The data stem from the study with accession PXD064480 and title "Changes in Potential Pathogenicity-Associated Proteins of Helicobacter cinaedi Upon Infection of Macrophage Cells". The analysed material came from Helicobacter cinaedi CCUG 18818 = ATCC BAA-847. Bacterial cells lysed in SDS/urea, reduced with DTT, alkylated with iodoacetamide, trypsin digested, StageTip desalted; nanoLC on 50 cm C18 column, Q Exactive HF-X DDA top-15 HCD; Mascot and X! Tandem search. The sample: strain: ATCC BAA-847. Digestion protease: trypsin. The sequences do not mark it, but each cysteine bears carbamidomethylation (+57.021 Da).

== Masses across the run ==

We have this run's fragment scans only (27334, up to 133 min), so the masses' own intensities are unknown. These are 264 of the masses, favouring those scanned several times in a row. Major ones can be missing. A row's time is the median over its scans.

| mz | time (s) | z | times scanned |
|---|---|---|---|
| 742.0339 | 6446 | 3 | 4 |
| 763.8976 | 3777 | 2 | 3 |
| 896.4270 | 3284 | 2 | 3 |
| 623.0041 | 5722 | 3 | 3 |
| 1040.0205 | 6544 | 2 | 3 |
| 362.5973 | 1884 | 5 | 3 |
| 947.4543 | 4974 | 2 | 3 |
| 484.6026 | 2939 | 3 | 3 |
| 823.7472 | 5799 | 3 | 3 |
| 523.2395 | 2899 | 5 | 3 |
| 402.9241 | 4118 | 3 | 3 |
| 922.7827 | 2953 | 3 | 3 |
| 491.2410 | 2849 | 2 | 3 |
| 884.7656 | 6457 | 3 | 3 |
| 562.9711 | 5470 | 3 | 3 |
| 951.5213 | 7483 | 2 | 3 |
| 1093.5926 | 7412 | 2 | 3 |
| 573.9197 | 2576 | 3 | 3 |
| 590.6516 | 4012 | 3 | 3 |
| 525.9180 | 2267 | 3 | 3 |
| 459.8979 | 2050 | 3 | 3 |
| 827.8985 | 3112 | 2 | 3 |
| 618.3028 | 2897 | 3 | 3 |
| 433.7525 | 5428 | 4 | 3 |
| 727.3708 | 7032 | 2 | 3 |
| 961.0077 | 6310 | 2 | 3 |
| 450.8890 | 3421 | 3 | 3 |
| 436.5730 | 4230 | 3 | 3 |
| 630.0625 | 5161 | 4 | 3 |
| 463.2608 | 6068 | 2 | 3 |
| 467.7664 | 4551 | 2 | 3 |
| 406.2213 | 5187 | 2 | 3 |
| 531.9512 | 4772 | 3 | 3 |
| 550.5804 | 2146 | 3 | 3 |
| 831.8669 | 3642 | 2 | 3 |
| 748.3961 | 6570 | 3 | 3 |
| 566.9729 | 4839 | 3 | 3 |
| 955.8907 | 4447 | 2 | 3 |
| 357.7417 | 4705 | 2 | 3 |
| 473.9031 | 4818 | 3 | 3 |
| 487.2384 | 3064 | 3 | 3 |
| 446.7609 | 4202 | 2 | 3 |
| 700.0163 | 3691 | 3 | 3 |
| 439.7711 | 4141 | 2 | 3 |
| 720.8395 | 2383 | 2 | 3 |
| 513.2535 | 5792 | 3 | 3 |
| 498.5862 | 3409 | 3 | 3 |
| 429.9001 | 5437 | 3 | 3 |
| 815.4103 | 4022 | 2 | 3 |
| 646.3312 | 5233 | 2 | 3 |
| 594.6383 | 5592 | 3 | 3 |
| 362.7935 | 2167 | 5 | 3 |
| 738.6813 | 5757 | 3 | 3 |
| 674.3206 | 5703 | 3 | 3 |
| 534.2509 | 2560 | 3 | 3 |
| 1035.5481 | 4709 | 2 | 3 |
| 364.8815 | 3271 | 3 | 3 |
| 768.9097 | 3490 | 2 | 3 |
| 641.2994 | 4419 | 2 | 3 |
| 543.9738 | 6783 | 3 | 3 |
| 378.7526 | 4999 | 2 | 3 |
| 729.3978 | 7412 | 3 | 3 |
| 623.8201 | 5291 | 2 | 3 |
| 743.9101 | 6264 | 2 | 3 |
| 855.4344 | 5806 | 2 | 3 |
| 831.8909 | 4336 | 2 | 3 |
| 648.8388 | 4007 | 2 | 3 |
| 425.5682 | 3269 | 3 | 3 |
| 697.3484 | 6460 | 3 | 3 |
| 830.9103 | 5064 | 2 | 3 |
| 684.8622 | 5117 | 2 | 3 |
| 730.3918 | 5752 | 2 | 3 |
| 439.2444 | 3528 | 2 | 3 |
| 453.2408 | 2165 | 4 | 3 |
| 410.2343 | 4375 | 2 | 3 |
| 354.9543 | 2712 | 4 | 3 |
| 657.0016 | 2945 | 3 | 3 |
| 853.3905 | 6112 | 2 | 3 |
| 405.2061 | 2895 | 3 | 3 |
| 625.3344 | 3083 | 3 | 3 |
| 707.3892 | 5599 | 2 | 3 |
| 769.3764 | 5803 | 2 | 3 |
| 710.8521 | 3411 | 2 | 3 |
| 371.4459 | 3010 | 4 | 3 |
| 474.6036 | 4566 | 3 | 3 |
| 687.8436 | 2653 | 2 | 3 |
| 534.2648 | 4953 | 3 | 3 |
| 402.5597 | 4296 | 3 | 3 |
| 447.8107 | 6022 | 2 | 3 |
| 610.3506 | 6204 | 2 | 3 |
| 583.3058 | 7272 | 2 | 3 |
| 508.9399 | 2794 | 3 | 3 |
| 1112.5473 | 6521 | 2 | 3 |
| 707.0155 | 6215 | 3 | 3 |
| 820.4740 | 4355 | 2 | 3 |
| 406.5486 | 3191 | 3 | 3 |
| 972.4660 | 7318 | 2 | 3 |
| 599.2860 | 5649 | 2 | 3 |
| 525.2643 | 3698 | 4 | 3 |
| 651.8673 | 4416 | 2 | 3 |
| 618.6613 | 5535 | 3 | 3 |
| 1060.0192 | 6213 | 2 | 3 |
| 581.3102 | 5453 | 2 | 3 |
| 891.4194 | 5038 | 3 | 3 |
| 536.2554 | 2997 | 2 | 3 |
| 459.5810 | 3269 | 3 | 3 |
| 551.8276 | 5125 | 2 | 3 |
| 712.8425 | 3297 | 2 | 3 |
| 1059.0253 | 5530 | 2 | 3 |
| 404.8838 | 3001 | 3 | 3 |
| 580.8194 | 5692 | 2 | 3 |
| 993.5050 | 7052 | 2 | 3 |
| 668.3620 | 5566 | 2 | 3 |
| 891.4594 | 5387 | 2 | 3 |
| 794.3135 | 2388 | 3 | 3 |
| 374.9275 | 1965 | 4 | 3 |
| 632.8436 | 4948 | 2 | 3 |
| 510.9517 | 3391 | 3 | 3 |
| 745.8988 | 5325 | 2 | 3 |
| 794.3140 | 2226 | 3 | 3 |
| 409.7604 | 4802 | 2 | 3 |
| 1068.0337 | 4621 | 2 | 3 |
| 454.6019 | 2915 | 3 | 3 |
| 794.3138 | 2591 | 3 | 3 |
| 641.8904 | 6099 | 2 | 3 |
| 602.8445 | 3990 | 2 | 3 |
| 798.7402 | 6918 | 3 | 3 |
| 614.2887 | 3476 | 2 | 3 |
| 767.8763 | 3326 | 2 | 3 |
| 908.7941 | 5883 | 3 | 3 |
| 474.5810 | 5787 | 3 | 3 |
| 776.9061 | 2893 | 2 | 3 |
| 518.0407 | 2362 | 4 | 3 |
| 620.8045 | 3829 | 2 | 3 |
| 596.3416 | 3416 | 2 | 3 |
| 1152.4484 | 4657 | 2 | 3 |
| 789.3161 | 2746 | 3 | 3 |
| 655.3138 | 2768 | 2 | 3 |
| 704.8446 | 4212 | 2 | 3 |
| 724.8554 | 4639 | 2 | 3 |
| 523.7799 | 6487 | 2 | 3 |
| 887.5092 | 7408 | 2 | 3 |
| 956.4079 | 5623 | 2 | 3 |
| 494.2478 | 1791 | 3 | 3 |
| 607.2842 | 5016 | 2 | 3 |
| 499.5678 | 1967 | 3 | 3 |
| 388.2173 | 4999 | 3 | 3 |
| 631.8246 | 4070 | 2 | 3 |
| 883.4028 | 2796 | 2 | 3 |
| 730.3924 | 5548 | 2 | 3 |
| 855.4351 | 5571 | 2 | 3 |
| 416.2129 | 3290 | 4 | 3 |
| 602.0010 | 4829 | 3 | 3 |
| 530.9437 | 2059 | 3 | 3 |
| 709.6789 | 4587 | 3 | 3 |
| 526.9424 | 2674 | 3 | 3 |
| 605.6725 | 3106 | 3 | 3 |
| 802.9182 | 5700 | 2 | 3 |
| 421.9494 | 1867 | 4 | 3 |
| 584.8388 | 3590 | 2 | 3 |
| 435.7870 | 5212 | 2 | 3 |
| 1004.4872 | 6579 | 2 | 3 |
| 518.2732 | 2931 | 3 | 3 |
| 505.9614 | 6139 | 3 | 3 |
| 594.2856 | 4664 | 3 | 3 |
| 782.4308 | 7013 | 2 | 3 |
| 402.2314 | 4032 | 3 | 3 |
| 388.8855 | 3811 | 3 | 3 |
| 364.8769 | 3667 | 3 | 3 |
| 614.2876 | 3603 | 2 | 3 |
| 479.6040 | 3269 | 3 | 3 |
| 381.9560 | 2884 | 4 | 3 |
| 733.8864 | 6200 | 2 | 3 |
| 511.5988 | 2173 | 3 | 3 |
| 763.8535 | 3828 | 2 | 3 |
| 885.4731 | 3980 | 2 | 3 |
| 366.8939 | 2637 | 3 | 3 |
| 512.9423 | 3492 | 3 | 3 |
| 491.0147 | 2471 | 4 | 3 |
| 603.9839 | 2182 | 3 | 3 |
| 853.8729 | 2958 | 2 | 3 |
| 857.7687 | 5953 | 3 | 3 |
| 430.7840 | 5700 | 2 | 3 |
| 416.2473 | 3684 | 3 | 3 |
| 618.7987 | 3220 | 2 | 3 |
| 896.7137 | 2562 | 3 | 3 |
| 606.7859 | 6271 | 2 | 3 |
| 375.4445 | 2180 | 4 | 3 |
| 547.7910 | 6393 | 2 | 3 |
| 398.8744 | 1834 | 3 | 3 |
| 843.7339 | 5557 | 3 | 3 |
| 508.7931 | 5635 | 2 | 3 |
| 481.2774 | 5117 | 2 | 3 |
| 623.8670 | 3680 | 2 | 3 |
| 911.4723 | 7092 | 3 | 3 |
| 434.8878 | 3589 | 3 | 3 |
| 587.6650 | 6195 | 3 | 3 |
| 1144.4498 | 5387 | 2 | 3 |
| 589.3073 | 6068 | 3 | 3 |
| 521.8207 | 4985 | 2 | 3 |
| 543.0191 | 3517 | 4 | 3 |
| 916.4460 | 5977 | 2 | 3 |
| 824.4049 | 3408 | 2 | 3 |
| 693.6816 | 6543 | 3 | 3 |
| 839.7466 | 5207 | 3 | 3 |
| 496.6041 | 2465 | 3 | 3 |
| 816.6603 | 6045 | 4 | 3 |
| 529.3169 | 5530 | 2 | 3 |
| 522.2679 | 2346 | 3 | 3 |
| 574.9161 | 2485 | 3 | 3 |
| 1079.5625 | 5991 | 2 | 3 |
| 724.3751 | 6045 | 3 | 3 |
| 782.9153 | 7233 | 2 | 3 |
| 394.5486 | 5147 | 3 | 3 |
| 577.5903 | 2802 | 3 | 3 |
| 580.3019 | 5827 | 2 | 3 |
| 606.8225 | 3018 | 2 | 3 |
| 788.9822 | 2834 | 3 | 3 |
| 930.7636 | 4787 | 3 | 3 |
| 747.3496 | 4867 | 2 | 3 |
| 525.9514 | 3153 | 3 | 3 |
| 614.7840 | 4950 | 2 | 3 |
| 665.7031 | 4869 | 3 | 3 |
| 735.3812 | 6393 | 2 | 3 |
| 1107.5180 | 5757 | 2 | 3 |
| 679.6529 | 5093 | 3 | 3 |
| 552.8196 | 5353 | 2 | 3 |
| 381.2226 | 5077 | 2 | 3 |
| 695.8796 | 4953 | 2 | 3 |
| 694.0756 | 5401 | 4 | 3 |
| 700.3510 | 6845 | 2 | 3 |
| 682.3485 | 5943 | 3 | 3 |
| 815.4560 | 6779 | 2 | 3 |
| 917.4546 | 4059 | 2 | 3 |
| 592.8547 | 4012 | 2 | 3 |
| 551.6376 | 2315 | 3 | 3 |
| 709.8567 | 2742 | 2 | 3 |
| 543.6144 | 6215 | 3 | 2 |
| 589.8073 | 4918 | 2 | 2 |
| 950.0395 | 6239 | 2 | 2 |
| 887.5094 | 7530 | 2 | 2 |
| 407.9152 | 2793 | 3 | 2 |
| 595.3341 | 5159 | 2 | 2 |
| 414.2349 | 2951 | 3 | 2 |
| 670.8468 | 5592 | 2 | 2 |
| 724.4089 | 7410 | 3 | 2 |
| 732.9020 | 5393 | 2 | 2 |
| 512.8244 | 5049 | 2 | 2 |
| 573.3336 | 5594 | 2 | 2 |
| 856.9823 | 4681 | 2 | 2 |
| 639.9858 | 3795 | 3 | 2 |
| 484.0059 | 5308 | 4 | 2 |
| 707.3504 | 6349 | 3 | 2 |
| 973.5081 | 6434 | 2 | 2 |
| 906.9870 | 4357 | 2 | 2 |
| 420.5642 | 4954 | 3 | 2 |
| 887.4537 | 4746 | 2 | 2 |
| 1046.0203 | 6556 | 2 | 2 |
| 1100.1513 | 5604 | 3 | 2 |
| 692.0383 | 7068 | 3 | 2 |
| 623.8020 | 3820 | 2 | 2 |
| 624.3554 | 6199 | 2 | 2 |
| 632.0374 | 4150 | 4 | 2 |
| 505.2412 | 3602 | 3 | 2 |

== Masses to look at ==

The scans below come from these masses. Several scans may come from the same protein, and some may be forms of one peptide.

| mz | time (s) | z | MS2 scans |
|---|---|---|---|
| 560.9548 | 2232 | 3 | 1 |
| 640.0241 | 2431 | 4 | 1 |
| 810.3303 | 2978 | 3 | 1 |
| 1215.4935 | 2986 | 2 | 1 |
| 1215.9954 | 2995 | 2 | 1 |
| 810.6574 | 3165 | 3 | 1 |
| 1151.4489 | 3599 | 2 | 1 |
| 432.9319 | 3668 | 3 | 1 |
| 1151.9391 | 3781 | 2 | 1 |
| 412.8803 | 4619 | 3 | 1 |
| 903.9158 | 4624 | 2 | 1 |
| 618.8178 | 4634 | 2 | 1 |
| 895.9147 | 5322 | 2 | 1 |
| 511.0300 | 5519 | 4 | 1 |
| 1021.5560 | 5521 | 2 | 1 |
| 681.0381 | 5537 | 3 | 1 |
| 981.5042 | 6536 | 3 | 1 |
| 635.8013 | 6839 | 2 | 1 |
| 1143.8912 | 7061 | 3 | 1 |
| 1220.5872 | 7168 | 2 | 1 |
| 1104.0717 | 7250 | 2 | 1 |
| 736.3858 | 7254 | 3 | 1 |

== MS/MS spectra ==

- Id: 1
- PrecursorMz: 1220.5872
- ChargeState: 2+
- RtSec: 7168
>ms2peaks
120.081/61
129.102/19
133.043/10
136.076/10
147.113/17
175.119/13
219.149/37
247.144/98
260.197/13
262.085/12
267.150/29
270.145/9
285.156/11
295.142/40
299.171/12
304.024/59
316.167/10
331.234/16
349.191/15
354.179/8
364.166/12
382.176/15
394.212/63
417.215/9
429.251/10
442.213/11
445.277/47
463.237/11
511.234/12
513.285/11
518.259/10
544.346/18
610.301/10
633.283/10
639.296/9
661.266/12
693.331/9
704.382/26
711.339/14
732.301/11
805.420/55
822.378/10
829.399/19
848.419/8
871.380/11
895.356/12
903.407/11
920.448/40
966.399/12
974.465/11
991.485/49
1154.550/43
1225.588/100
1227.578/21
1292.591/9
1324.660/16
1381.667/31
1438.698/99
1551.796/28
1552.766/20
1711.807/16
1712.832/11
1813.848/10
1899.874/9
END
Annotation: [(120.081, "immonium F"), (129.102, "y(1)-H2O"), (133.043, "immonium C(cam)"), (136.076, "immonium Y"), (147.113, "y(1)"), (219.149, "a(2)"), (247.144, "b(2)"), (260.197, "y(2)"), (262.085, "internal TC"), (267.150, "internal FF-CO"), (285.156, "internal VNA"), (295.142, "internal FF"), (299.171, "internal NAI"), (331.234, "y(3)"), (364.166, "internal FFS-H2O"), (382.176, "internal FFS"), (394.212, "b(3)"), (442.213, "internal FFF"), (445.277, "y(4)"), (544.346, "y(5)"), (610.301, "b(5)-H2O"), (704.382, "y(6)"), (805.420, "y(7)"), (871.380, "b(7)-H2O"), (920.448, "y(8)"), (974.465, "y(9)-NH3"), (991.485, "y(9)"), (1154.550, "y(10)"), (1225.588, "y(11)"), (1324.660, "y(12)"), (1381.667, "y(13)"), (1438.698, "y(14)"), (1551.796, "y(15)"), (1711.807, "y(16)"), (1899.874, "y(18)")]
Possible sequences: {"VFFFSTCLGGVAYADTCVNAIK": 0.99}
Protein: Cysteine-rich domain protein (HCBAA847_0306, A0AAI8QFF7)

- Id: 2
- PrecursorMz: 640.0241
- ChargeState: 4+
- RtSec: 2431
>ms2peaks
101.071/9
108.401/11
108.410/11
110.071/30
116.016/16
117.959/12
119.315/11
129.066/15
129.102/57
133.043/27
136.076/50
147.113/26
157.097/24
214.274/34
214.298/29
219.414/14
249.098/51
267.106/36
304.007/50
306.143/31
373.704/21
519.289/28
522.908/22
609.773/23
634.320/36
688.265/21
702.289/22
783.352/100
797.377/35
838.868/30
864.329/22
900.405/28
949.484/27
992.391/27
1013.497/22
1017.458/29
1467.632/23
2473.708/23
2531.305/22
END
Annotation: [(101.071, "immonium Q"), (129.102, "y(1)-H2O"), (133.043, "immonium C(cam)"), (136.076, "immonium Y"), (147.113, "y(1)"), (519.289, "y(4)"), (609.773, "y(10)++"), (634.320, "y(5)"), (783.352, "y(13)++"), (797.377, "y(6)"), (838.868, "y(14)-NH3++"), (864.329, "b(7)"), (992.391, "b(8)"), (1017.458, "y(8)")]
Possible sequences: {"KDQTCCAQPSYNSGYYDESRK": 0.90}
Protein: Cysteine-rich domain protein (HCBAA847_0306, A0AAI8QFF7)

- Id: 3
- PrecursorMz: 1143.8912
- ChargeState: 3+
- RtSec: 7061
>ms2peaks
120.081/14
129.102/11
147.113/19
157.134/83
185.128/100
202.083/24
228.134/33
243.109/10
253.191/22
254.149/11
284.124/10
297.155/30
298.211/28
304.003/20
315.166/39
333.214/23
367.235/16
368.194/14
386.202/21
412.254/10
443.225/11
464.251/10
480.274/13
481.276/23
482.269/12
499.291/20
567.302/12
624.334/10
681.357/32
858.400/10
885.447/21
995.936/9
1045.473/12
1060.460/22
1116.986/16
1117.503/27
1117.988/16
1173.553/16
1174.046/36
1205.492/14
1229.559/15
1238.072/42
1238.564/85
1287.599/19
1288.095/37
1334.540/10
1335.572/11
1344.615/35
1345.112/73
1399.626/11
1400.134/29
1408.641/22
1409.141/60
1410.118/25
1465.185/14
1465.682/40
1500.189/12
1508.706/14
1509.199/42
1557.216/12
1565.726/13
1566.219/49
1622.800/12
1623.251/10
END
Annotation: [(120.081, "immonium F"), (129.102, "y(1)-H2O"), (147.113, "y(1)"), (157.134, "a(2)"), (185.128, "b(2)"), (202.083, "internal NS"), (228.134, "internal IN"), (243.109, "internal QN"), (297.155, "internal INS-H2O"), (298.211, "b(3)"), (315.166, "internal INS"), (333.214, "y(3)"), (412.254, "b(4)"), (443.225, "y(9)++"), (480.274, "y(4)"), (481.276, "b(5)-H2O"), (482.269, "b(5)-NH3"), (499.291, "b(5)"), (624.334, "y(6)"), (681.357, "y(7)"), (885.447, "y(9)"), (995.936, "y(17)++"), (1045.473, "y(10)"), (1060.460, "y(18)++"), (1116.986, "y(19)++"), (1173.553, "y(20)++"), (1174.046, "y(20)++ iso1"), (1205.492, "y(11)"), (1229.559, "y(21)-NH3++"), (1238.072, "y(21)++"), (1238.564, "y(21)++ iso1"), (1287.599, "y(22)++"), (1288.095, "y(22)++ iso1"), (1334.540, "y(12)"), (1344.615, "y(23)++"), (1345.112, "y(23)++ iso1"), (1399.626, "y(24)-H2O++"), (1400.134, "y(24)-NH3++"), (1408.641, "y(24)++"), (1409.141, "y(24)++ iso1"), (1465.185, "y(25)++"), (1465.682, "b(26)-H2O++"), (1500.189, "y(26)-NH3++"), (1508.706, "y(26)++"), (1509.199, "y(26)++ iso1"), (1557.216, "y(27)-NH3++"), (1565.726, "y(27)++"), (1566.219, "y(27)++ iso1")]
Possible sequences: {"ALINSLQNVELIELEREEECCGFGGSFSVK isolated at M+2": 0.90, "ALINSLQN[Deamidated]VELIELEREEECCGFGGSFSVK isolated at M+1": 0.05}
The 1 Da shift has two readings: isotope or deamidation.
Protein: Cysteine-rich domain protein (HCBAA847_0306, A0AAI8QFF7)

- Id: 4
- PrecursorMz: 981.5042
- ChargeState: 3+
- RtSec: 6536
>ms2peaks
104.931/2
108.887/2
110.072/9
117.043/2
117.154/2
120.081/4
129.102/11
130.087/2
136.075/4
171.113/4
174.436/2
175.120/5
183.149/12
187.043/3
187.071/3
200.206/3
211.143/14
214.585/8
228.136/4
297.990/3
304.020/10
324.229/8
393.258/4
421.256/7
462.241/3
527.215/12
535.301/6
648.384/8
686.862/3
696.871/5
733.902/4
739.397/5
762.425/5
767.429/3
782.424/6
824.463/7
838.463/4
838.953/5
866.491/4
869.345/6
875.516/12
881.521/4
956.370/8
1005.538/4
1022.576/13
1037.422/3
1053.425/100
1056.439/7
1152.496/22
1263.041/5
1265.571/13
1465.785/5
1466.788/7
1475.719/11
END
Annotation: [(110.072, "immonium H"), (120.081, "immonium F"), (171.113, "b(2)"), (175.120, "y(1)"), (183.149, "internal PI-CO"), (187.071, "internal GE"), (211.143, "internal PI"), (228.136, "internal NI"), (324.229, "internal PII"), (393.258, "a(4)"), (421.256, "b(4)"), (527.215, "y(10)++"), (535.301, "b(5)"), (648.384, "b(6)"), (762.425, "b(7)"), (838.463, "b(15)++"), (869.345, "y(8)"), (875.516, "b(8)"), (956.370, "y(9)"), (1005.538, "b(9)-NH3"), (1022.576, "b(9)"), (1053.425, "y(10)"), (1152.496, "y(11)"), (1265.571, "y(12)"), (1465.785, "b(13)"), (1466.788, "b(13) iso1"), (1475.719, "y(14)")]
Possible sequences: {"VALHNINLFKGEEPIIVPSGSCAGMMR isolated at M+2": 0.99}
Protein: Cysteine-rich domain protein (HCBAA847_0306, A0AAI8QFF7)

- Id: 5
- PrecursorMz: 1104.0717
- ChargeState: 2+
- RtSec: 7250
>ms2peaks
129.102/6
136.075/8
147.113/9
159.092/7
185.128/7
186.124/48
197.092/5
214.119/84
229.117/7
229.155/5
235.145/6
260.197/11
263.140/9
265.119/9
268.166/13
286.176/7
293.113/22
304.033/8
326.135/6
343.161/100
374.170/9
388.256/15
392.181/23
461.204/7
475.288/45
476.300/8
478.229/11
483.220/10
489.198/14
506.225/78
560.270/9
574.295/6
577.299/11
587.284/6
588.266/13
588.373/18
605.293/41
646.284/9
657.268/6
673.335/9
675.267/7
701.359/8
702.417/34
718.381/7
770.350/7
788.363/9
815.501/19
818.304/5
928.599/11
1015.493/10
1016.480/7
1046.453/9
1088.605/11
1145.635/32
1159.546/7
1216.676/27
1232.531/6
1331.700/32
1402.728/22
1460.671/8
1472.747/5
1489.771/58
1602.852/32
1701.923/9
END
Annotation: [(129.102, "y(1)-H2O"), (136.075, "immonium Y"), (147.113, "y(1)"), (185.128, "internal AL"), (186.124, "a(2)"), (197.092, "b(2)-NH3"), (214.119, "b(2)"), (229.117, "internal VE"), (235.145, "internal YV-CO"), (260.197, "y(2)"), (263.140, "internal YV"), (265.119, "internal EY-CO"), (293.113, "internal EY"), (326.135, "b(3)-NH3"), (343.161, "b(3)"), (374.170, "internal VEY-H2O"), (388.256, "y(4)"), (392.181, "internal VEY"), (475.288, "y(5)"), (478.229, "a(4)"), (489.198, "b(4)-NH3"), (506.225, "b(4)"), (577.299, "a(5)"), (587.284, "b(5)-H2O"), (588.266, "b(5)-NH3"), (588.373, "y(6)"), (605.293, "b(5)"), (702.417, "y(7)"), (718.381, "b(6)"), (815.501, "y(8)"), (1088.605, "y(10)"), (1145.635, "y(11)"), (1216.676, "y(12)"), (1331.700, "y(13)"), (1402.728, "y(14)"), (1472.747, "y(15)-NH3"), (1489.771, "y(15)"), (1602.852, "y(16)"), (1701.923, "y(17)")]
Possible sequences: {"NVEYVISADAGCLLNISGALK": 0.99}
Protein: Cysteine-rich domain protein (HCBAA847_0306, A0AAI8QFF7)

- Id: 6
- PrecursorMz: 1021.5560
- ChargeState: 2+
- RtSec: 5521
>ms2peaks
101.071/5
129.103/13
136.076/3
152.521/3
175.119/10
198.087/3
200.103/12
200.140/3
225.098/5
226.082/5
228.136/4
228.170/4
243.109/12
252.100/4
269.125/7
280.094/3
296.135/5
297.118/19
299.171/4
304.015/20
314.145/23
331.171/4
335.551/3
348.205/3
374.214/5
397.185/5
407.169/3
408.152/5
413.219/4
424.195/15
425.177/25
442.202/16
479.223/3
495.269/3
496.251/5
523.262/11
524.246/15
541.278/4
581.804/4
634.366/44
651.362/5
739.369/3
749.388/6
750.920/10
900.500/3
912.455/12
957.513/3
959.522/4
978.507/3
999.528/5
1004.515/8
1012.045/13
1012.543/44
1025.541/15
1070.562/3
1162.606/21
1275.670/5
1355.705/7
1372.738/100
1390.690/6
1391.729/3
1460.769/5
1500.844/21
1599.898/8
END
Annotation: [(101.071, "a(1)"), (136.076, "immonium Y"), (175.119, "y(1)"), (200.103, "internal AQ"), (200.140, "internal QV-CO"), (225.098, "b(2)-H2O"), (226.082, "b(2)-NH3"), (228.136, "internal QV"), (228.170, "internal VK"), (243.109, "b(2)"), (296.135, "b(3)-H2O"), (297.118, "b(3)-NH3"), (299.171, "internal AQV"), (314.145, "b(3)"), (348.205, "internal PIH"), (374.214, "y(3)"), (424.195, "b(4)-H2O"), (425.177, "b(4)-NH3"), (442.202, "b(4)"), (523.262, "b(5)-H2O"), (524.246, "b(5)-NH3"), (541.278, "b(5)"), (581.804, "y(9)++"), (634.366, "y(5)"), (651.362, "b(6)-H2O"), (749.388, "y(6)"), (750.920, "y(12)++"), (912.455, "y(7)"), (999.528, "b(9)-NH3"), (1012.045, "prec-H2O++"), (1012.543, "prec-NH3++"), (1025.541, "y(8)"), (1162.606, "y(9)"), (1275.670, "y(10)"), (1355.705, "y(11)-NH3"), (1372.738, "y(11)"), (1500.844, "y(12)"), (1599.898, "y(13)")]
Possible sequences: {"QNAQVKPIHLYDFLAQR isolated at M+1": 0.99}
Protein: Cysteine-rich domain protein (HCBAA847_0306, A0AAI8QFF7)

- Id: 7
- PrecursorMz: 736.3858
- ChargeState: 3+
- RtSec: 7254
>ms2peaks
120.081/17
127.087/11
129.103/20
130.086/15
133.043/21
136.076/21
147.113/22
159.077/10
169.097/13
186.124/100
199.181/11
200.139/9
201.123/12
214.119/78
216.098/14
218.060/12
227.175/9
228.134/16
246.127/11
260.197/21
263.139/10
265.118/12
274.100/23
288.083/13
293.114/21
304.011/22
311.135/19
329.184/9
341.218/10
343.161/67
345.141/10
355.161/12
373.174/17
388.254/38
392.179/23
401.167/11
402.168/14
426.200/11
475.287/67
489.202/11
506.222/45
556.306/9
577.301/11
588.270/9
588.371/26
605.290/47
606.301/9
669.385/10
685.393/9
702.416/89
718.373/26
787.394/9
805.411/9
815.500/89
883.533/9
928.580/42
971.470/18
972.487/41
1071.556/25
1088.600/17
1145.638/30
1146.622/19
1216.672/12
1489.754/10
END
Same neutral mass as scan 5, at another charge and at about the same time. Shared peaks include scan 5's y(5), y(6), y(7), y(8), y(10), y(11), y(12) and y(15).
Annotation: [(129.103, "y(1)-H2O"), (130.086, "y(1)-NH3"), (133.043, "immonium C(cam)"), (136.076, "immonium Y"), (147.113, "y(1)"), (159.077, "internal SA"), (186.124, "a(2)"), (199.181, "internal LL-CO"), (200.139, "internal LN-CO"), (201.123, "internal IS"), (214.119, "b(2)"), (216.098, "internal SGA"), (218.060, "internal GC"), (227.175, "internal LL"), (228.134, "internal LN"), (260.197, "y(2)"), (263.139, "internal YV"), (265.118, "internal EY-CO"), (293.114, "internal EY"), (329.184, "internal ISGA"), (341.218, "internal LLN"), (343.161, "b(3)"), (345.141, "internal SADA"), (388.254, "y(4)"), (392.179, "internal VEY"), (475.287, "y(5)"), (489.202, "b(4)-NH3"), (506.222, "b(4)"), (577.301, "a(5)"), (588.270, "b(5)-NH3"), (588.371, "y(6)"), (605.290, "b(5)"), (685.393, "y(7)-NH3"), (702.416, "y(7)"), (718.373, "b(6)"), (787.394, "b(7)-H2O"), (805.411, "b(7)"), (815.500, "y(8)"), (928.580, "y(9)"), (1088.600, "y(10)"), (1145.638, "y(11)"), (1216.672, "y(12)"), (1489.754, "y(15)")]
Possible sequences: {"NVEYVISADAGCLLNISGALK": 0.99}
Protein: Cysteine-rich domain protein (HCBAA847_0306, A0AAI8QFF7)

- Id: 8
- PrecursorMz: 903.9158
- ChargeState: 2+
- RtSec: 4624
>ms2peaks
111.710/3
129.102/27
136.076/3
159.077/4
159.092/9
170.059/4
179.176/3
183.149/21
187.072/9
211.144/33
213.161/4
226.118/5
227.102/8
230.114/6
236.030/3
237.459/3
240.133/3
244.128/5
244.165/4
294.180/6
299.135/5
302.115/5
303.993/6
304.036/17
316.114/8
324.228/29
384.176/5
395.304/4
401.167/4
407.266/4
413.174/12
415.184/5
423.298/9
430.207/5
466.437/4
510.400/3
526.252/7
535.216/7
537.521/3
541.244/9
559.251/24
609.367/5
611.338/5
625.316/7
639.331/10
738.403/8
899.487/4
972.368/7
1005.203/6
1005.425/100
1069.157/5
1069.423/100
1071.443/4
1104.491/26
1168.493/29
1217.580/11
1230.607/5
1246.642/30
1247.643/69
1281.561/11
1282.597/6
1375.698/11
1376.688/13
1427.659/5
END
Annotation: [(159.077, "a(2)"), (187.072, "b(2)"), (316.114, "b(3)"), (324.228, "internal PII"), (423.298, "internal PIIV"), (526.252, "b(5)"), (535.216, "y(10)++"), (611.338, "a(6)"), (639.331, "b(6)"), (738.403, "b(7)"), (972.368, "y(9)"), (1005.425, "y(10)-CH4SO"), (1069.423, "y(10)"), (1104.491, "y(11)-CH4SO"), (1168.493, "y(11)"), (1217.580, "y(12)-CH4SO")]
Possible sequences: {"GEEPIIVPSGSCAGM[Oxidation]MR": 0.50, "GEEPIIVPSGSCAGMM[Oxidation]R": 0.40}
The site of the modification is ambiguous.
Protein: Cysteine-rich domain protein (HCBAA847_0306, A0AAI8QFF7)

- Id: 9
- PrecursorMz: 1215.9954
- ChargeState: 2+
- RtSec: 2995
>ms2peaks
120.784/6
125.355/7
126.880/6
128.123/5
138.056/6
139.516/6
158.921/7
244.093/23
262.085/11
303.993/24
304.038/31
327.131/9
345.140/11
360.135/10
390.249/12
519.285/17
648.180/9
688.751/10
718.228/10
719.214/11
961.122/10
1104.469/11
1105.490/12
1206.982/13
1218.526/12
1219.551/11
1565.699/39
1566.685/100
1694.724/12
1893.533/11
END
Annotation: [(244.093, "b(2)"), (327.131, "b(3)-H2O"), (345.140, "b(3)"), (360.135, "internal CAQ"), (390.249, "y(3)"), (519.285, "y(4)"), (648.180, "b(5)-NH3"), (718.228, "b(6)-H2O"), (719.214, "b(6)-NH3"), (1218.526, "y(10)"), (1565.699, "y(13)")]
Possible sequences: {"DQTCCAQPSYNSGYYDESRK isolated at M+2": 0.90}
Protein: Cysteine-rich domain protein (HCBAA847_0306, A0AAI8QFF7)

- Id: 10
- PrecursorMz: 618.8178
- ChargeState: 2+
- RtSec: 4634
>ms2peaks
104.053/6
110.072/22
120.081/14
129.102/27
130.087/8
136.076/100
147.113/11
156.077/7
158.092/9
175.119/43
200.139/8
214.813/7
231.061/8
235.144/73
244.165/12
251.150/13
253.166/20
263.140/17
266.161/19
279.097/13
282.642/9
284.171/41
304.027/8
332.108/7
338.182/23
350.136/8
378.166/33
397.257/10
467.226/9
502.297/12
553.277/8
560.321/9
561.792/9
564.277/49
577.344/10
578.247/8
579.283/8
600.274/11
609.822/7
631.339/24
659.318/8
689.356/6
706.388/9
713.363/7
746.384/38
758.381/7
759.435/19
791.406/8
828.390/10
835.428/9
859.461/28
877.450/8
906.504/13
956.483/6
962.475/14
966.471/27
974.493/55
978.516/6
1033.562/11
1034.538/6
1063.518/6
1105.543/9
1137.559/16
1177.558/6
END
Annotation: [(110.072, "immonium H"), (129.102, "y(1)-H2O"), (130.087, "y(1)-NH3"), (136.076, "immonium Y"), (147.113, "y(1)"), (235.144, "a(2)"), (251.150, "internal LH"), (263.140, "b(2)"), (266.161, "y(2)-H2O"), (279.097, "internal YD"), (284.171, "y(2)"), (350.136, "internal GEY"), (378.166, "b(3)"), (397.257, "y(3)"), (560.321, "y(4)"), (689.356, "y(5)"), (746.384, "y(6)"), (859.461, "y(7)"), (956.483, "y(8)-H2O"), (974.493, "y(8)"), (1137.559, "y(9)")]
Possible sequences: {"VYDLGEYLHK": 0.99}
Protein: Cysteine-rich domain protein (HCBAA847_0306, A0AAI8QFF7)
Probably co-isolated: VDNIHINAADNLPEYR, charge 3, m/z 618.64; its peaks: y(1) 175.119, y(2) 338.182, y(3) 467.226, y(4) 564.277, y(6) 791.406, b(8) 877.450, b(10) 1063.518, b(11) 1177.558

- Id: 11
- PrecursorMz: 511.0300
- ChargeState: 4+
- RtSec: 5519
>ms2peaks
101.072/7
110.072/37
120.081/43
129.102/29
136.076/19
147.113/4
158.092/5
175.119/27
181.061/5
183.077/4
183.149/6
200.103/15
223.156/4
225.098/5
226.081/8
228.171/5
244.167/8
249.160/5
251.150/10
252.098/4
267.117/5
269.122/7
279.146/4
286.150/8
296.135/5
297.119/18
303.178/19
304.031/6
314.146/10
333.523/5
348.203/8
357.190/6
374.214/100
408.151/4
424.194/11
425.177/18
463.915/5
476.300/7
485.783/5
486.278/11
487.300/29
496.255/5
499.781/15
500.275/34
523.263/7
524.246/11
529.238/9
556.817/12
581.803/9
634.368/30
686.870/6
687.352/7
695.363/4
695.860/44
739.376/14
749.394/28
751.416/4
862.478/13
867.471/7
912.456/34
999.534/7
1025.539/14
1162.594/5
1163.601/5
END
Annotation: [(101.072, "a(1)"), (110.072, "immonium H"), (120.081, "immonium F"), (136.076, "immonium Y"), (158.092, "y(1)-NH3"), (175.119, "y(1)"), (200.103, "internal AQ"), (223.156, "internal IH-CO"), (225.098, "b(2)-H2O"), (226.081, "b(2)-NH3"), (228.171, "internal VK"), (251.150, "internal IH"), (286.150, "a(3)"), (296.135, "b(3)-H2O"), (297.119, "b(3)-NH3"), (303.178, "y(2)"), (314.146, "b(3)"), (348.203, "internal PIH"), (357.190, "y(3)-NH3"), (374.214, "y(3)"), (424.194, "b(4)-H2O"), (425.177, "b(4)-NH3"), (476.300, "internal KPIH"), (487.300, "y(4)"), (499.781, "b(9)-H2O++"), (500.275, "b(9)-NH3++"), (523.263, "b(5)-H2O"), (524.246, "b(5)-NH3"), (529.238, "internal HLYD"), (556.817, "b(10)-NH3++"), (581.803, "y(9)++"), (634.368, "y(5)"), (686.870, "y(11)++"), (695.363, "b(12)-H2O++"), (695.860, "b(12)-NH3++"), (739.376, "internal PIHLYD"), (749.394, "y(6)"), (862.478, "b(8)-NH3"), (912.456, "y(7)"), (999.534, "b(9)-NH3"), (1025.539, "y(8)"), (1162.594, "y(9)"), (1163.601, "y(9) iso1")]
Possible sequences: {"QNAQVKPIHLYDFLAQR": 0.99}
Protein: Cysteine-rich domain protein (HCBAA847_0306, A0AAI8QFF7)

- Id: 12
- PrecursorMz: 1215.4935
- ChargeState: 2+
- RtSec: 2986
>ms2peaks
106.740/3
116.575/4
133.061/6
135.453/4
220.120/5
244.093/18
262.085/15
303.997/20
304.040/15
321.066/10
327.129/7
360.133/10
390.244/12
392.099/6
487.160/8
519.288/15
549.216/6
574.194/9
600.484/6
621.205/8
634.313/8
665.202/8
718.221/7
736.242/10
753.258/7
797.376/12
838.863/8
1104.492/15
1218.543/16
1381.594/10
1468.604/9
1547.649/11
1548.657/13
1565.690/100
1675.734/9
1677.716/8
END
Annotation: [(244.093, "b(2)"), (262.085, "internal TC"), (321.066, "internal CC"), (327.129, "b(3)-H2O"), (360.133, "internal CAQ"), (390.244, "y(3)"), (487.160, "b(4)-H2O"), (519.288, "y(4)"), (634.313, "y(5)"), (665.202, "b(5)"), (718.221, "b(6)-H2O"), (736.242, "b(6)"), (797.376, "y(6)"), (838.863, "y(14)-NH3++"), (1104.492, "y(9)"), (1218.543, "y(10)"), (1381.594, "y(11)"), (1547.649, "y(13)-H2O"), (1548.657, "y(13)-NH3"), (1565.690, "y(13)"), (1675.734, "y(14)-H2O")]
Possible sequences: {"DQTCCAQPSYNSGYYDESRK isolated at M+1": 0.99}
Protein: Cysteine-rich domain protein (HCBAA847_0306, A0AAI8QFF7)

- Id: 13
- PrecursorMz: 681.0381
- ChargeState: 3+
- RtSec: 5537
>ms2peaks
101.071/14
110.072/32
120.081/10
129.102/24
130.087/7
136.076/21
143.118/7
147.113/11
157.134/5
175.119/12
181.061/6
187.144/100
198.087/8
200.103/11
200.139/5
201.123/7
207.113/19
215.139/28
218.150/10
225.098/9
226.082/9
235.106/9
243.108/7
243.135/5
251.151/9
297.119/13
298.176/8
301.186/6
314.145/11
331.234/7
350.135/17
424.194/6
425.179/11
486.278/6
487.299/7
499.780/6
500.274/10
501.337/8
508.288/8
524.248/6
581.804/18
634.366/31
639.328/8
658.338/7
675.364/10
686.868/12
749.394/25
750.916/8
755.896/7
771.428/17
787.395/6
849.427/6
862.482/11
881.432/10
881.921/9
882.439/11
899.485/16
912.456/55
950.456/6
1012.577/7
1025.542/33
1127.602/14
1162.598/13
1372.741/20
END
The same neutral mass as scan 11, at another charge and at about the same time. The peaks in common include scan 11's y(4), y(5), y(6), y(7), y(8), y(9), y(9)++ and y(11)++.
Annotation: [(101.071, "a(1)"), (110.072, "immonium H"), (120.081, "immonium F"), (136.076, "immonium Y"), (175.119, "y(1)"), (200.103, "internal AQ"), (225.098, "b(2)-H2O"), (226.082, "b(2)-NH3"), (243.108, "b(2)"), (251.151, "internal IH"), (297.119, "b(3)-NH3"), (314.145, "b(3)"), (424.194, "b(4)-H2O"), (425.179, "b(4)-NH3"), (487.299, "y(4)"), (499.780, "b(9)-H2O++"), (500.274, "b(9)-NH3++"), (524.248, "b(5)-NH3"), (581.804, "y(9)++"), (634.366, "y(5)"), (675.364, "prec-NH3+++"), (686.868, "y(11)++"), (749.394, "y(6)"), (750.916, "y(12)++"), (862.482, "b(8)-NH3"), (912.456, "y(7)"), (1025.542, "y(8)"), (1162.598, "y(9)"), (1372.741, "y(11)")]
Possible sequences: {"QNAQVKPIHLYDFLAQR": 0.99}
Protein: Cysteine-rich domain protein (HCBAA847_0306, A0AAI8QFF7)

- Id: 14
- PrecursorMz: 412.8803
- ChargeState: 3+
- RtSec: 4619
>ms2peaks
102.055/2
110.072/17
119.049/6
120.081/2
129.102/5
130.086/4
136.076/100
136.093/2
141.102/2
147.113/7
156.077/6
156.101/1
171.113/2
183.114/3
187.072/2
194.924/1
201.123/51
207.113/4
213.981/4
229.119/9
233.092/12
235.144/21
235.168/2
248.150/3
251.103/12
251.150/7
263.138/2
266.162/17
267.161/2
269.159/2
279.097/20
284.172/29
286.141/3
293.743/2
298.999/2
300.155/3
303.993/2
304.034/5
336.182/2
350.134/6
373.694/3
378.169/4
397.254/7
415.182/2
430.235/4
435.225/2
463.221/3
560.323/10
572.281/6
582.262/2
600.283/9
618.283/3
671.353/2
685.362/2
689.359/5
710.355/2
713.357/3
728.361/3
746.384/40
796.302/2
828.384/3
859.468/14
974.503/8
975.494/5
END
The same neutral mass as scan 10, in a different charge state and at about the same time. The peaks in common include scan 10's y(1), y(2), y(3), y(4), y(5), y(6), y(7) and y(8).
Annotation: [(102.055, "immonium E"), (110.072, "immonium H"), (129.102, "y(1)-H2O"), (130.086, "y(1)-NH3"), (136.076, "immonium Y"), (147.113, "y(1)"), (171.113, "internal LG"), (187.072, "internal GE"), (201.123, "internal DL-CO"), (229.119, "internal DL"), (235.144, "a(2)"), (251.103, "internal YD-CO"), (251.150, "internal LH"), (263.138, "b(2)"), (266.162, "y(2)-H2O"), (279.097, "internal YD"), (284.172, "y(2)"), (286.141, "internal DLG"), (300.155, "internal LGE"), (336.182, "y(5)-H2O++"), (350.134, "internal GEY"), (373.694, "y(6)++"), (378.169, "b(3)"), (397.254, "y(3)"), (415.182, "internal DLGE"), (430.235, "y(7)++"), (463.221, "internal LGEY"), (560.323, "y(4)"), (671.353, "y(5)-H2O"), (689.359, "y(5)"), (728.361, "y(6)-H2O"), (746.384, "y(6)"), (859.468, "y(7)"), (974.503, "y(8)")]
Possible sequences: {"VYDLGEYLHK": 0.99}
Protein: Cysteine-rich domain protein (HCBAA847_0306, A0AAI8QFF7)

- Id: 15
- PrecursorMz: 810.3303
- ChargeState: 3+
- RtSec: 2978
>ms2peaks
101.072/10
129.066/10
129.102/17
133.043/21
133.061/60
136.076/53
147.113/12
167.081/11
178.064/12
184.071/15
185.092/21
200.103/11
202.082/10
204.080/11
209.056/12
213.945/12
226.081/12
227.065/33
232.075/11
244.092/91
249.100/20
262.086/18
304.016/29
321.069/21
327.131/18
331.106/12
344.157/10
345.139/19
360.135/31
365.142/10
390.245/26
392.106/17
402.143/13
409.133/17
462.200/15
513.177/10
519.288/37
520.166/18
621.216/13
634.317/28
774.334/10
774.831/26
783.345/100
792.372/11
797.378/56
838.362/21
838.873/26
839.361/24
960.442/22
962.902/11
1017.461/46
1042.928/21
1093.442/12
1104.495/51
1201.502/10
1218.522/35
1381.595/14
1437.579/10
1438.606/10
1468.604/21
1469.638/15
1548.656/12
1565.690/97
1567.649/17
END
Relative to scan 2, the neutral mass is about 128.10 Da lighter. Recurring here: that scan's y(1), y(4), y(5), y(6), y(8) and y(13)++.
Annotation: [(101.072, "immonium Q"), (129.102, "y(1)-H2O"), (133.043, "immonium C(cam)"), (136.076, "immonium Y"), (147.113, "y(1)"), (167.081, "internal PS-H2O"), (184.071, "internal NS-H2O"), (185.092, "internal PS"), (200.103, "internal AQ"), (202.082, "internal NS"), (204.080, "internal CA-CO"), (226.081, "b(2)-H2O"), (227.065, "b(2)-NH3"), (232.075, "internal CA"), (244.092, "b(2)"), (262.086, "internal TC"), (321.069, "internal CC"), (327.131, "b(3)-H2O"), (345.139, "b(3)"), (360.135, "internal CAQ"), (365.142, "internal SYN"), (390.245, "y(3)"), (392.106, "internal CCA"), (462.200, "internal PSYN"), (519.288, "y(4)"), (520.166, "internal CCAQ"), (634.317, "y(5)"), (774.334, "y(13)-H2O++"), (774.831, "y(13)-NH3++"), (783.345, "y(13)++"), (797.378, "y(6)"), (838.362, "y(14)-H2O++"), (960.442, "y(7)"), (962.902, "y(16)++"), (1017.461, "y(8)"), (1042.928, "y(17)++"), (1093.442, "y(18)++"), (1104.495, "y(9)"), (1201.502, "y(10)-NH3"), (1218.522, "y(10)"), (1381.595, "y(11)"), (1548.656, "y(13)-NH3"), (1565.690, "y(13)")]
Possible sequences: {"DQTCCAQPSYNSGYYDESRK": 0.99}
Protein: Cysteine-rich domain protein (HCBAA847_0306, A0AAI8QFF7)

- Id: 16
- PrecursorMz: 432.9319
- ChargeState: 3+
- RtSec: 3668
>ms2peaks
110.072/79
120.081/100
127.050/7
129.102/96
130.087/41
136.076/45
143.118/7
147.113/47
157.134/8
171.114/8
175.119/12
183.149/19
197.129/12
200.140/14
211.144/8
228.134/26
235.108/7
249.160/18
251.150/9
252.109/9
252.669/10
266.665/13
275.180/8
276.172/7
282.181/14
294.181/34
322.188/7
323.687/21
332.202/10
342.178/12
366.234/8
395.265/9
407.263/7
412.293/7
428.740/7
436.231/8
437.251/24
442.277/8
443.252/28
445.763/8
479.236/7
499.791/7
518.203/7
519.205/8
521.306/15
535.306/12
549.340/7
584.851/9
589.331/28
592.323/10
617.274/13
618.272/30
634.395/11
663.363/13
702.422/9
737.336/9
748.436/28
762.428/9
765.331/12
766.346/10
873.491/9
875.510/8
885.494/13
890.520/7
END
Annotation: [(110.072, "immonium H"), (120.081, "immonium F"), (129.102, "y(1)-H2O"), (130.087, "y(1)-NH3"), (143.118, "internal VA-CO"), (147.113, "y(1)"), (171.114, "internal VA"), (200.140, "internal NI-CO"), (211.144, "b(2)-NH3"), (228.134, "internal NI"), (251.150, "internal LH"), (252.109, "internal HN"), (266.665, "b(5)-NH3++"), (275.180, "b(5)++"), (276.172, "y(2)-H2O"), (282.181, "b(3)-NH3"), (294.181, "y(2)"), (322.188, "internal ALH"), (323.687, "b(6)-NH3++"), (332.202, "b(6)++"), (342.178, "internal NIN"), (395.265, "b(4)-NH3"), (407.263, "y(3)"), (412.293, "b(4)"), (436.231, "internal ALHN"), (437.251, "b(8)-NH3++"), (443.252, "y(7)++"), (445.763, "b(8)++"), (479.236, "internal HNIN"), (499.791, "y(8)++"), (521.306, "y(4)"), (535.306, "y(9)++"), (549.340, "b(5)"), (584.851, "y(10)++"), (634.395, "y(5)"), (748.436, "y(6)"), (873.491, "b(8)-NH3"), (885.494, "y(7)"), (890.520, "b(8)")]
Possible sequences: {"KVALHNINLFK": 0.99}
Protein: Cysteine-rich domain protein (HCBAA847_0306, A0AAI8QFF7)

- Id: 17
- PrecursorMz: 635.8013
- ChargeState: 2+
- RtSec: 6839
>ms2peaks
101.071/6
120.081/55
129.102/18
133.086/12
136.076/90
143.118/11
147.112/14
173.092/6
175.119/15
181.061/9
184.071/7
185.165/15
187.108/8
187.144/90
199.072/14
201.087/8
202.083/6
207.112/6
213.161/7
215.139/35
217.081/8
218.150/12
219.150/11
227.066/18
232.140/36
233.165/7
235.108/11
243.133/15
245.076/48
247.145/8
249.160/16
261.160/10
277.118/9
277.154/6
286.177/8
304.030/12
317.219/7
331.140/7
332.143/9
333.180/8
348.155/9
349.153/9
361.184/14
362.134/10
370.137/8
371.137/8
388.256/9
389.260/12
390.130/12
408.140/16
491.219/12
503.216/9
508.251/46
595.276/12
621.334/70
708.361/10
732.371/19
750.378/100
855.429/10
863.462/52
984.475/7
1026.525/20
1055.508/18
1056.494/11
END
Annotation: [(120.081, "immonium F"), (136.076, "immonium Y"), (175.119, "y(1)"), (215.139, "internal LE-CO"), (217.081, "a(2)"), (227.066, "b(2)-H2O"), (232.140, "y(2)"), (233.165, "internal LF-CO"), (243.133, "internal LE"), (245.076, "b(2)"), (249.160, "internal YL-CO"), (261.160, "internal LF"), (277.118, "internal FE"), (277.154, "internal YL"), (361.184, "y(3)"), (390.130, "b(3)-H2O"), (408.140, "b(3)"), (503.216, "b(4)-H2O"), (508.251, "y(4)"), (621.334, "y(5)"), (732.371, "y(6)-H2O"), (750.378, "y(6)"), (863.462, "y(7)"), (1026.525, "y(8)")]
Possible sequences: {"EDYLELFEGR": 0.99}
Protein: Cysteine-rich domain protein (HCBAA847_0306, A0AAI8QFF7)

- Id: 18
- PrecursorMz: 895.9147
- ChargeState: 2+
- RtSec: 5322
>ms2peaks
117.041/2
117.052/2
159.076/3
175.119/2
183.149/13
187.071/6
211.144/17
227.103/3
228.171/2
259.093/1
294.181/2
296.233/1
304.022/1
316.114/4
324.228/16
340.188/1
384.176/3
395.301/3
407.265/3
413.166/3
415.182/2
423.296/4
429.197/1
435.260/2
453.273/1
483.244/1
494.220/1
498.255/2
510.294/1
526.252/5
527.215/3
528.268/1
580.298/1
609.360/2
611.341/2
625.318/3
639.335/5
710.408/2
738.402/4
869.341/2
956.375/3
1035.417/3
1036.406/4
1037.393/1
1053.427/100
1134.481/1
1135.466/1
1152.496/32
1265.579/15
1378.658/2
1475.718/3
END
Annotation: [(159.076, "a(2)"), (175.119, "y(1)"), (183.149, "internal PI-CO"), (187.071, "b(2)"), (211.144, "internal PI"), (227.103, "internal EP"), (259.093, "internal EE"), (316.114, "b(3)"), (324.228, "internal PII"), (340.188, "internal EPI"), (413.166, "b(4)"), (423.296, "internal PIIV"), (453.273, "internal EPII"), (494.220, "y(4)"), (498.255, "a(5)"), (526.252, "b(5)"), (527.215, "y(10)++"), (611.341, "a(6)"), (639.335, "b(6)"), (710.408, "a(7)"), (738.402, "b(7)"), (869.341, "y(8)"), (956.375, "y(9)"), (1035.417, "y(10)-H2O"), (1036.406, "y(10)-NH3"), (1053.427, "y(10)"), (1134.481, "y(11)-H2O"), (1135.466, "y(11)-NH3"), (1152.496, "y(11)"), (1265.579, "y(12)"), (1378.658, "y(13)"), (1475.718, "y(14)")]
Possible sequences: {"GEEPIIVPSGSCAGMMR": 0.99}
Protein: Cysteine-rich domain protein (HCBAA847_0306, A0AAI8QFF7)

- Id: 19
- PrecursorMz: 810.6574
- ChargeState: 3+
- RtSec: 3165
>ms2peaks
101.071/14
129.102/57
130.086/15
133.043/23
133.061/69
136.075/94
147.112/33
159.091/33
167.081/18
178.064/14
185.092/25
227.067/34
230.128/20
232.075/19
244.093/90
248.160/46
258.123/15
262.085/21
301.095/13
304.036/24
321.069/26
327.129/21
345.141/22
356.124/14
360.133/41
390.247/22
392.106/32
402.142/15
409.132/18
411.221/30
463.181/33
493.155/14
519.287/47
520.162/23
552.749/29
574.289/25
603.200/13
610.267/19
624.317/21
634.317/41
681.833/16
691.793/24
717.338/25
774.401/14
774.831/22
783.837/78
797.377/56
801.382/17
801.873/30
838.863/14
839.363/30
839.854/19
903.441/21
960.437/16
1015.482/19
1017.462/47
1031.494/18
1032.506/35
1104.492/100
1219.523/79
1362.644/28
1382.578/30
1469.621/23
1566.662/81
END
Against scan 15, the neutral mass is about 0.98 Da heavier. The peaks in common include that scan's y(1), y(3), y(4), y(5), y(6), y(7), y(8) and y(9). Shifted by that mass, divided by the ion's charge: scan 15's y(10) to 1219.523, y(11) to 1382.578, y(13) to 1566.662, y(13)++ to 783.837.
Annotation: [(101.071, "immonium Q"), (129.102, "y(1)-H2O"), (130.086, "y(1)-NH3"), (133.043, "immonium C(cam)"), (136.075, "immonium Y"), (147.112, "y(1)"), (167.081, "internal PS-H2O"), (185.092, "internal PS"), (227.067, "b(2)-NH3"), (232.075, "internal CA"), (244.093, "b(2)"), (262.085, "internal TC"), (321.069, "internal CC"), (327.129, "b(3)-H2O"), (345.141, "b(3)"), (360.133, "internal CAQ"), (390.247, "y(3)"), (392.106, "internal CCA"), (463.181, "internal PSYN[Deamidated]"), (493.155, "internal TCCA"), (519.287, "y(4)"), (520.162, "internal CCAQ"), (552.749, "y(9)++"), (610.267, "y(10)++"), (634.317, "y(5)"), (691.793, "y(11)++"), (774.831, "y(13)-H2O++"), (783.837, "y(13)++"), (797.377, "y(6)"), (838.863, "y(14)-H2O++"), (839.363, "y(14)-NH3++"), (960.437, "y(7)"), (1017.462, "y(8)"), (1104.492, "y(9)"), (1219.523, "y(10)"), (1382.578, "y(11)"), (1469.621, "y(12)"), (1566.662, "y(13)")]
Possible sequences: {"DQTCCAQPSYN[Deamidated]SGYYDESRK": 0.99}
Protein: Cysteine-rich domain protein (HCBAA847_0306, A0AAI8QFF7)

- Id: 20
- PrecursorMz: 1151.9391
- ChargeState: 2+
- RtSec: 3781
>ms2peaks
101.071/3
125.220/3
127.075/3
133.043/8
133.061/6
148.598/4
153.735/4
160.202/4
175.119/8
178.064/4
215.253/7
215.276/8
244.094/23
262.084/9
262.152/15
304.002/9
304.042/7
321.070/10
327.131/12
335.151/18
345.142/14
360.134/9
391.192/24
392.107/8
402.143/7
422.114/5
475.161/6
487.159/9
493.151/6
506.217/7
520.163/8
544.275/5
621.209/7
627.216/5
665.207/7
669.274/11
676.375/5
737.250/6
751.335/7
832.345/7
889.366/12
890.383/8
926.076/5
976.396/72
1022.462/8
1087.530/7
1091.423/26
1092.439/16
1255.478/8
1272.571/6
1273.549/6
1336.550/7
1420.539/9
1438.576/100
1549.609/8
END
Annotation: [(101.071, "immonium Q"), (133.043, "immonium C(cam)"), (175.119, "y(1)"), (244.094, "b(2)"), (262.084, "internal TC"), (262.152, "y(2)"), (321.070, "internal CC"), (327.131, "b(3)-H2O"), (345.142, "b(3)"), (360.134, "internal CAQ"), (391.192, "y(3)"), (392.107, "internal CCA"), (422.114, "internal TCC"), (487.159, "b(4)-H2O"), (493.151, "internal TCCA"), (506.217, "y(4)"), (520.163, "internal CCAQ"), (665.207, "b(5)"), (669.274, "y(5)"), (832.345, "y(6)"), (889.366, "y(7)"), (976.396, "y(8)"), (1091.423, "y(9)"), (1420.539, "y(12)-H2O"), (1438.576, "y(12)"), (1549.609, "y(13)-NH3")]
Possible sequences: {"DQTCCAQPSYN[Deamidated]SGYYDESR isolated at M+1": 0.90}
Protein: Cysteine-rich domain protein (HCBAA847_0306, A0AAI8QFF7)

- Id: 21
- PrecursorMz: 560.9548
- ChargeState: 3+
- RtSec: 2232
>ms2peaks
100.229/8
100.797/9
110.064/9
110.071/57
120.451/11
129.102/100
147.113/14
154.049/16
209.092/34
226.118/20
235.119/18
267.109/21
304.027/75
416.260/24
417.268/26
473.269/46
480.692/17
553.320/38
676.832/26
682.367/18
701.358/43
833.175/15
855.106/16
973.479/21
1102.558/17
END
Annotation: [(110.071, "immonium H"), (416.260, "y(3)"), (553.320, "y(4)"), (676.832, "y(10)++"), (682.367, "y(5)"), (973.479, "y(7)")]
Possible sequences: {"AKEHLEQYEHLQR": 0.90}
Protein: Uncharacterized protein (HCBAA847_1381, A0AAI8MNQ7)

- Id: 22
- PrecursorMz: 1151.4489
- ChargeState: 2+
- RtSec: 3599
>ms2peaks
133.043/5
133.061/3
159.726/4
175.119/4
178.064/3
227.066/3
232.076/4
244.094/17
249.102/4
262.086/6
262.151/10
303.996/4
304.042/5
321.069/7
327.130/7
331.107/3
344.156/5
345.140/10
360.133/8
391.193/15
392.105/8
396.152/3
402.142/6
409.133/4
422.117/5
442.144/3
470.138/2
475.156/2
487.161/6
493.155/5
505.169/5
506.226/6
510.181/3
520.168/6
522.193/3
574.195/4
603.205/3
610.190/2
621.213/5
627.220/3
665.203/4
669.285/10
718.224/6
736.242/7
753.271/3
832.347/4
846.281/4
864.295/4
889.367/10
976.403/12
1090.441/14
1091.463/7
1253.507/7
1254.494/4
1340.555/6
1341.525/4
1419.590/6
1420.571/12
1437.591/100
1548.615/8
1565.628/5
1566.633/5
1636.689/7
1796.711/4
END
Annotation: [(133.043, "immonium C(cam)"), (175.119, "y(1)"), (227.066, "b(2)-NH3"), (232.076, "internal CA"), (244.094, "b(2)"), (262.086, "internal TC"), (262.151, "y(2)"), (321.069, "internal CC"), (327.130, "b(3)-H2O"), (345.140, "b(3)"), (360.133, "internal CAQ"), (391.193, "y(3)"), (392.105, "internal CCA"), (422.117, "internal TCC"), (487.161, "b(4)-H2O"), (493.155, "internal TCCA"), (505.169, "b(4)"), (506.226, "y(4)"), (520.168, "internal CCAQ"), (665.203, "b(5)"), (669.285, "y(5)"), (718.224, "b(6)-H2O"), (736.242, "b(6)"), (832.347, "y(6)"), (846.281, "b(7)-H2O"), (864.295, "b(7)"), (889.367, "y(7)"), (976.403, "y(8)"), (1090.441, "y(9)"), (1253.507, "y(10)"), (1419.590, "y(12)-H2O"), (1420.571, "y(12)-NH3"), (1437.591, "y(12)"), (1548.615, "y(13)-NH3"), (1636.689, "y(14)"), (1796.711, "y(15)")]
Possible sequences: {"DQTCCAQPSYNSGYYDESR isolated at M+1": 0.99}
Protein: Cysteine-rich domain protein (HCBAA847_0306, A0AAI8QFF7)

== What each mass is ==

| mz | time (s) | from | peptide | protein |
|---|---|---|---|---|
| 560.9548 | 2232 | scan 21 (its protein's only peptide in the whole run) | AKEHLEQYEHLQR | Uncharacterized protein (A0AAI8MNQ7) (rests on one peptide) |
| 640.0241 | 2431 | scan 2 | KDQTCCAQPSYNSGYYDESRK | Cysteine-rich domain protein (A0AAI8QFF7) |
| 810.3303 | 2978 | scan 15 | DQTCCAQPSYNSGYYDESRK | Cysteine-rich domain protein (A0AAI8QFF7) |
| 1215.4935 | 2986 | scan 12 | DQTCCAQPSYNSGYYDESRK isolated at M+1 | Cysteine-rich domain protein (A0AAI8QFF7) |
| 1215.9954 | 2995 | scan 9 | DQTCCAQPSYNSGYYDESRK isolated at M+2 | Cysteine-rich domain protein (A0AAI8QFF7) |
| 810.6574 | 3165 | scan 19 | DQTCCAQPSYN[Deamidated]SGYYDESRK | Cysteine-rich domain protein (A0AAI8QFF7) |
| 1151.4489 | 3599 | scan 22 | DQTCCAQPSYNSGYYDESR isolated at M+1 | Cysteine-rich domain protein (A0AAI8QFF7) |
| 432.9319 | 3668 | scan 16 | KVALHNINLFK | Cysteine-rich domain protein (A0AAI8QFF7) |
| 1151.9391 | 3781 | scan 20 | DQTCCAQPSYN[Deamidated]SGYYDESR isolated at M+1 | Cysteine-rich domain protein (A0AAI8QFF7) |
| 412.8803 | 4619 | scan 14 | VYDLGEYLHK | Cysteine-rich domain protein (A0AAI8QFF7) |
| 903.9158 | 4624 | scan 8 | GEEPIIVPSGSCAGM[Oxidation]MR (site uncertain) | Cysteine-rich domain protein (A0AAI8QFF7) |
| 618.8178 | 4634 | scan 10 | VYDLGEYLHK | Cysteine-rich domain protein (A0AAI8QFF7) |
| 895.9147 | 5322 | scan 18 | GEEPIIVPSGSCAGMMR | Cysteine-rich domain protein (A0AAI8QFF7) |
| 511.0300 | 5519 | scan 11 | QNAQVKPIHLYDFLAQR | Cysteine-rich domain protein (A0AAI8QFF7) |
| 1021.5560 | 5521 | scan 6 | QNAQVKPIHLYDFLAQR isolated at M+1 | Cysteine-rich domain protein (A0AAI8QFF7) |
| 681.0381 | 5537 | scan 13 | QNAQVKPIHLYDFLAQR | Cysteine-rich domain protein (A0AAI8QFF7) |
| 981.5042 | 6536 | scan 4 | VALHNINLFKGEEPIIVPSGSCAGMMR isolated at M+2 | Cysteine-rich domain protein (A0AAI8QFF7) |
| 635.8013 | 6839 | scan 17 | EDYLELFEGR | Cysteine-rich domain protein (A0AAI8QFF7) |
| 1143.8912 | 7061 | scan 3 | ALINSLQNVELIELEREEECCGFGGSFSVK isolated at M+2 | Cysteine-rich domain protein (A0AAI8QFF7) |
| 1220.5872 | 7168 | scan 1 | VFFFSTCLGGVAYADTCVNAIK | Cysteine-rich domain protein (A0AAI8QFF7) |
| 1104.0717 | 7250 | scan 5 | NVEYVISADAGCLLNISGALK | Cysteine-rich domain protein (A0AAI8QFF7) |
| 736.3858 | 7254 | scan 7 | NVEYVISADAGCLLNISGALK | Cysteine-rich domain protein (A0AAI8QFF7) |

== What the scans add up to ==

- Scans 1, 2, 3, 4, 5, 6, 7, 8, 9, 10, 11, 12, 13, 14, 15, 16, 17, 18, 19, 20 and 22: 12 peptides of Cysteine-rich domain protein (HCBAA847_0306, A0AAI8QFF7). These scans cover residues 3-24, 37-94, 107-116, 151-180, 200-220 and 222-238 of its 243 residues.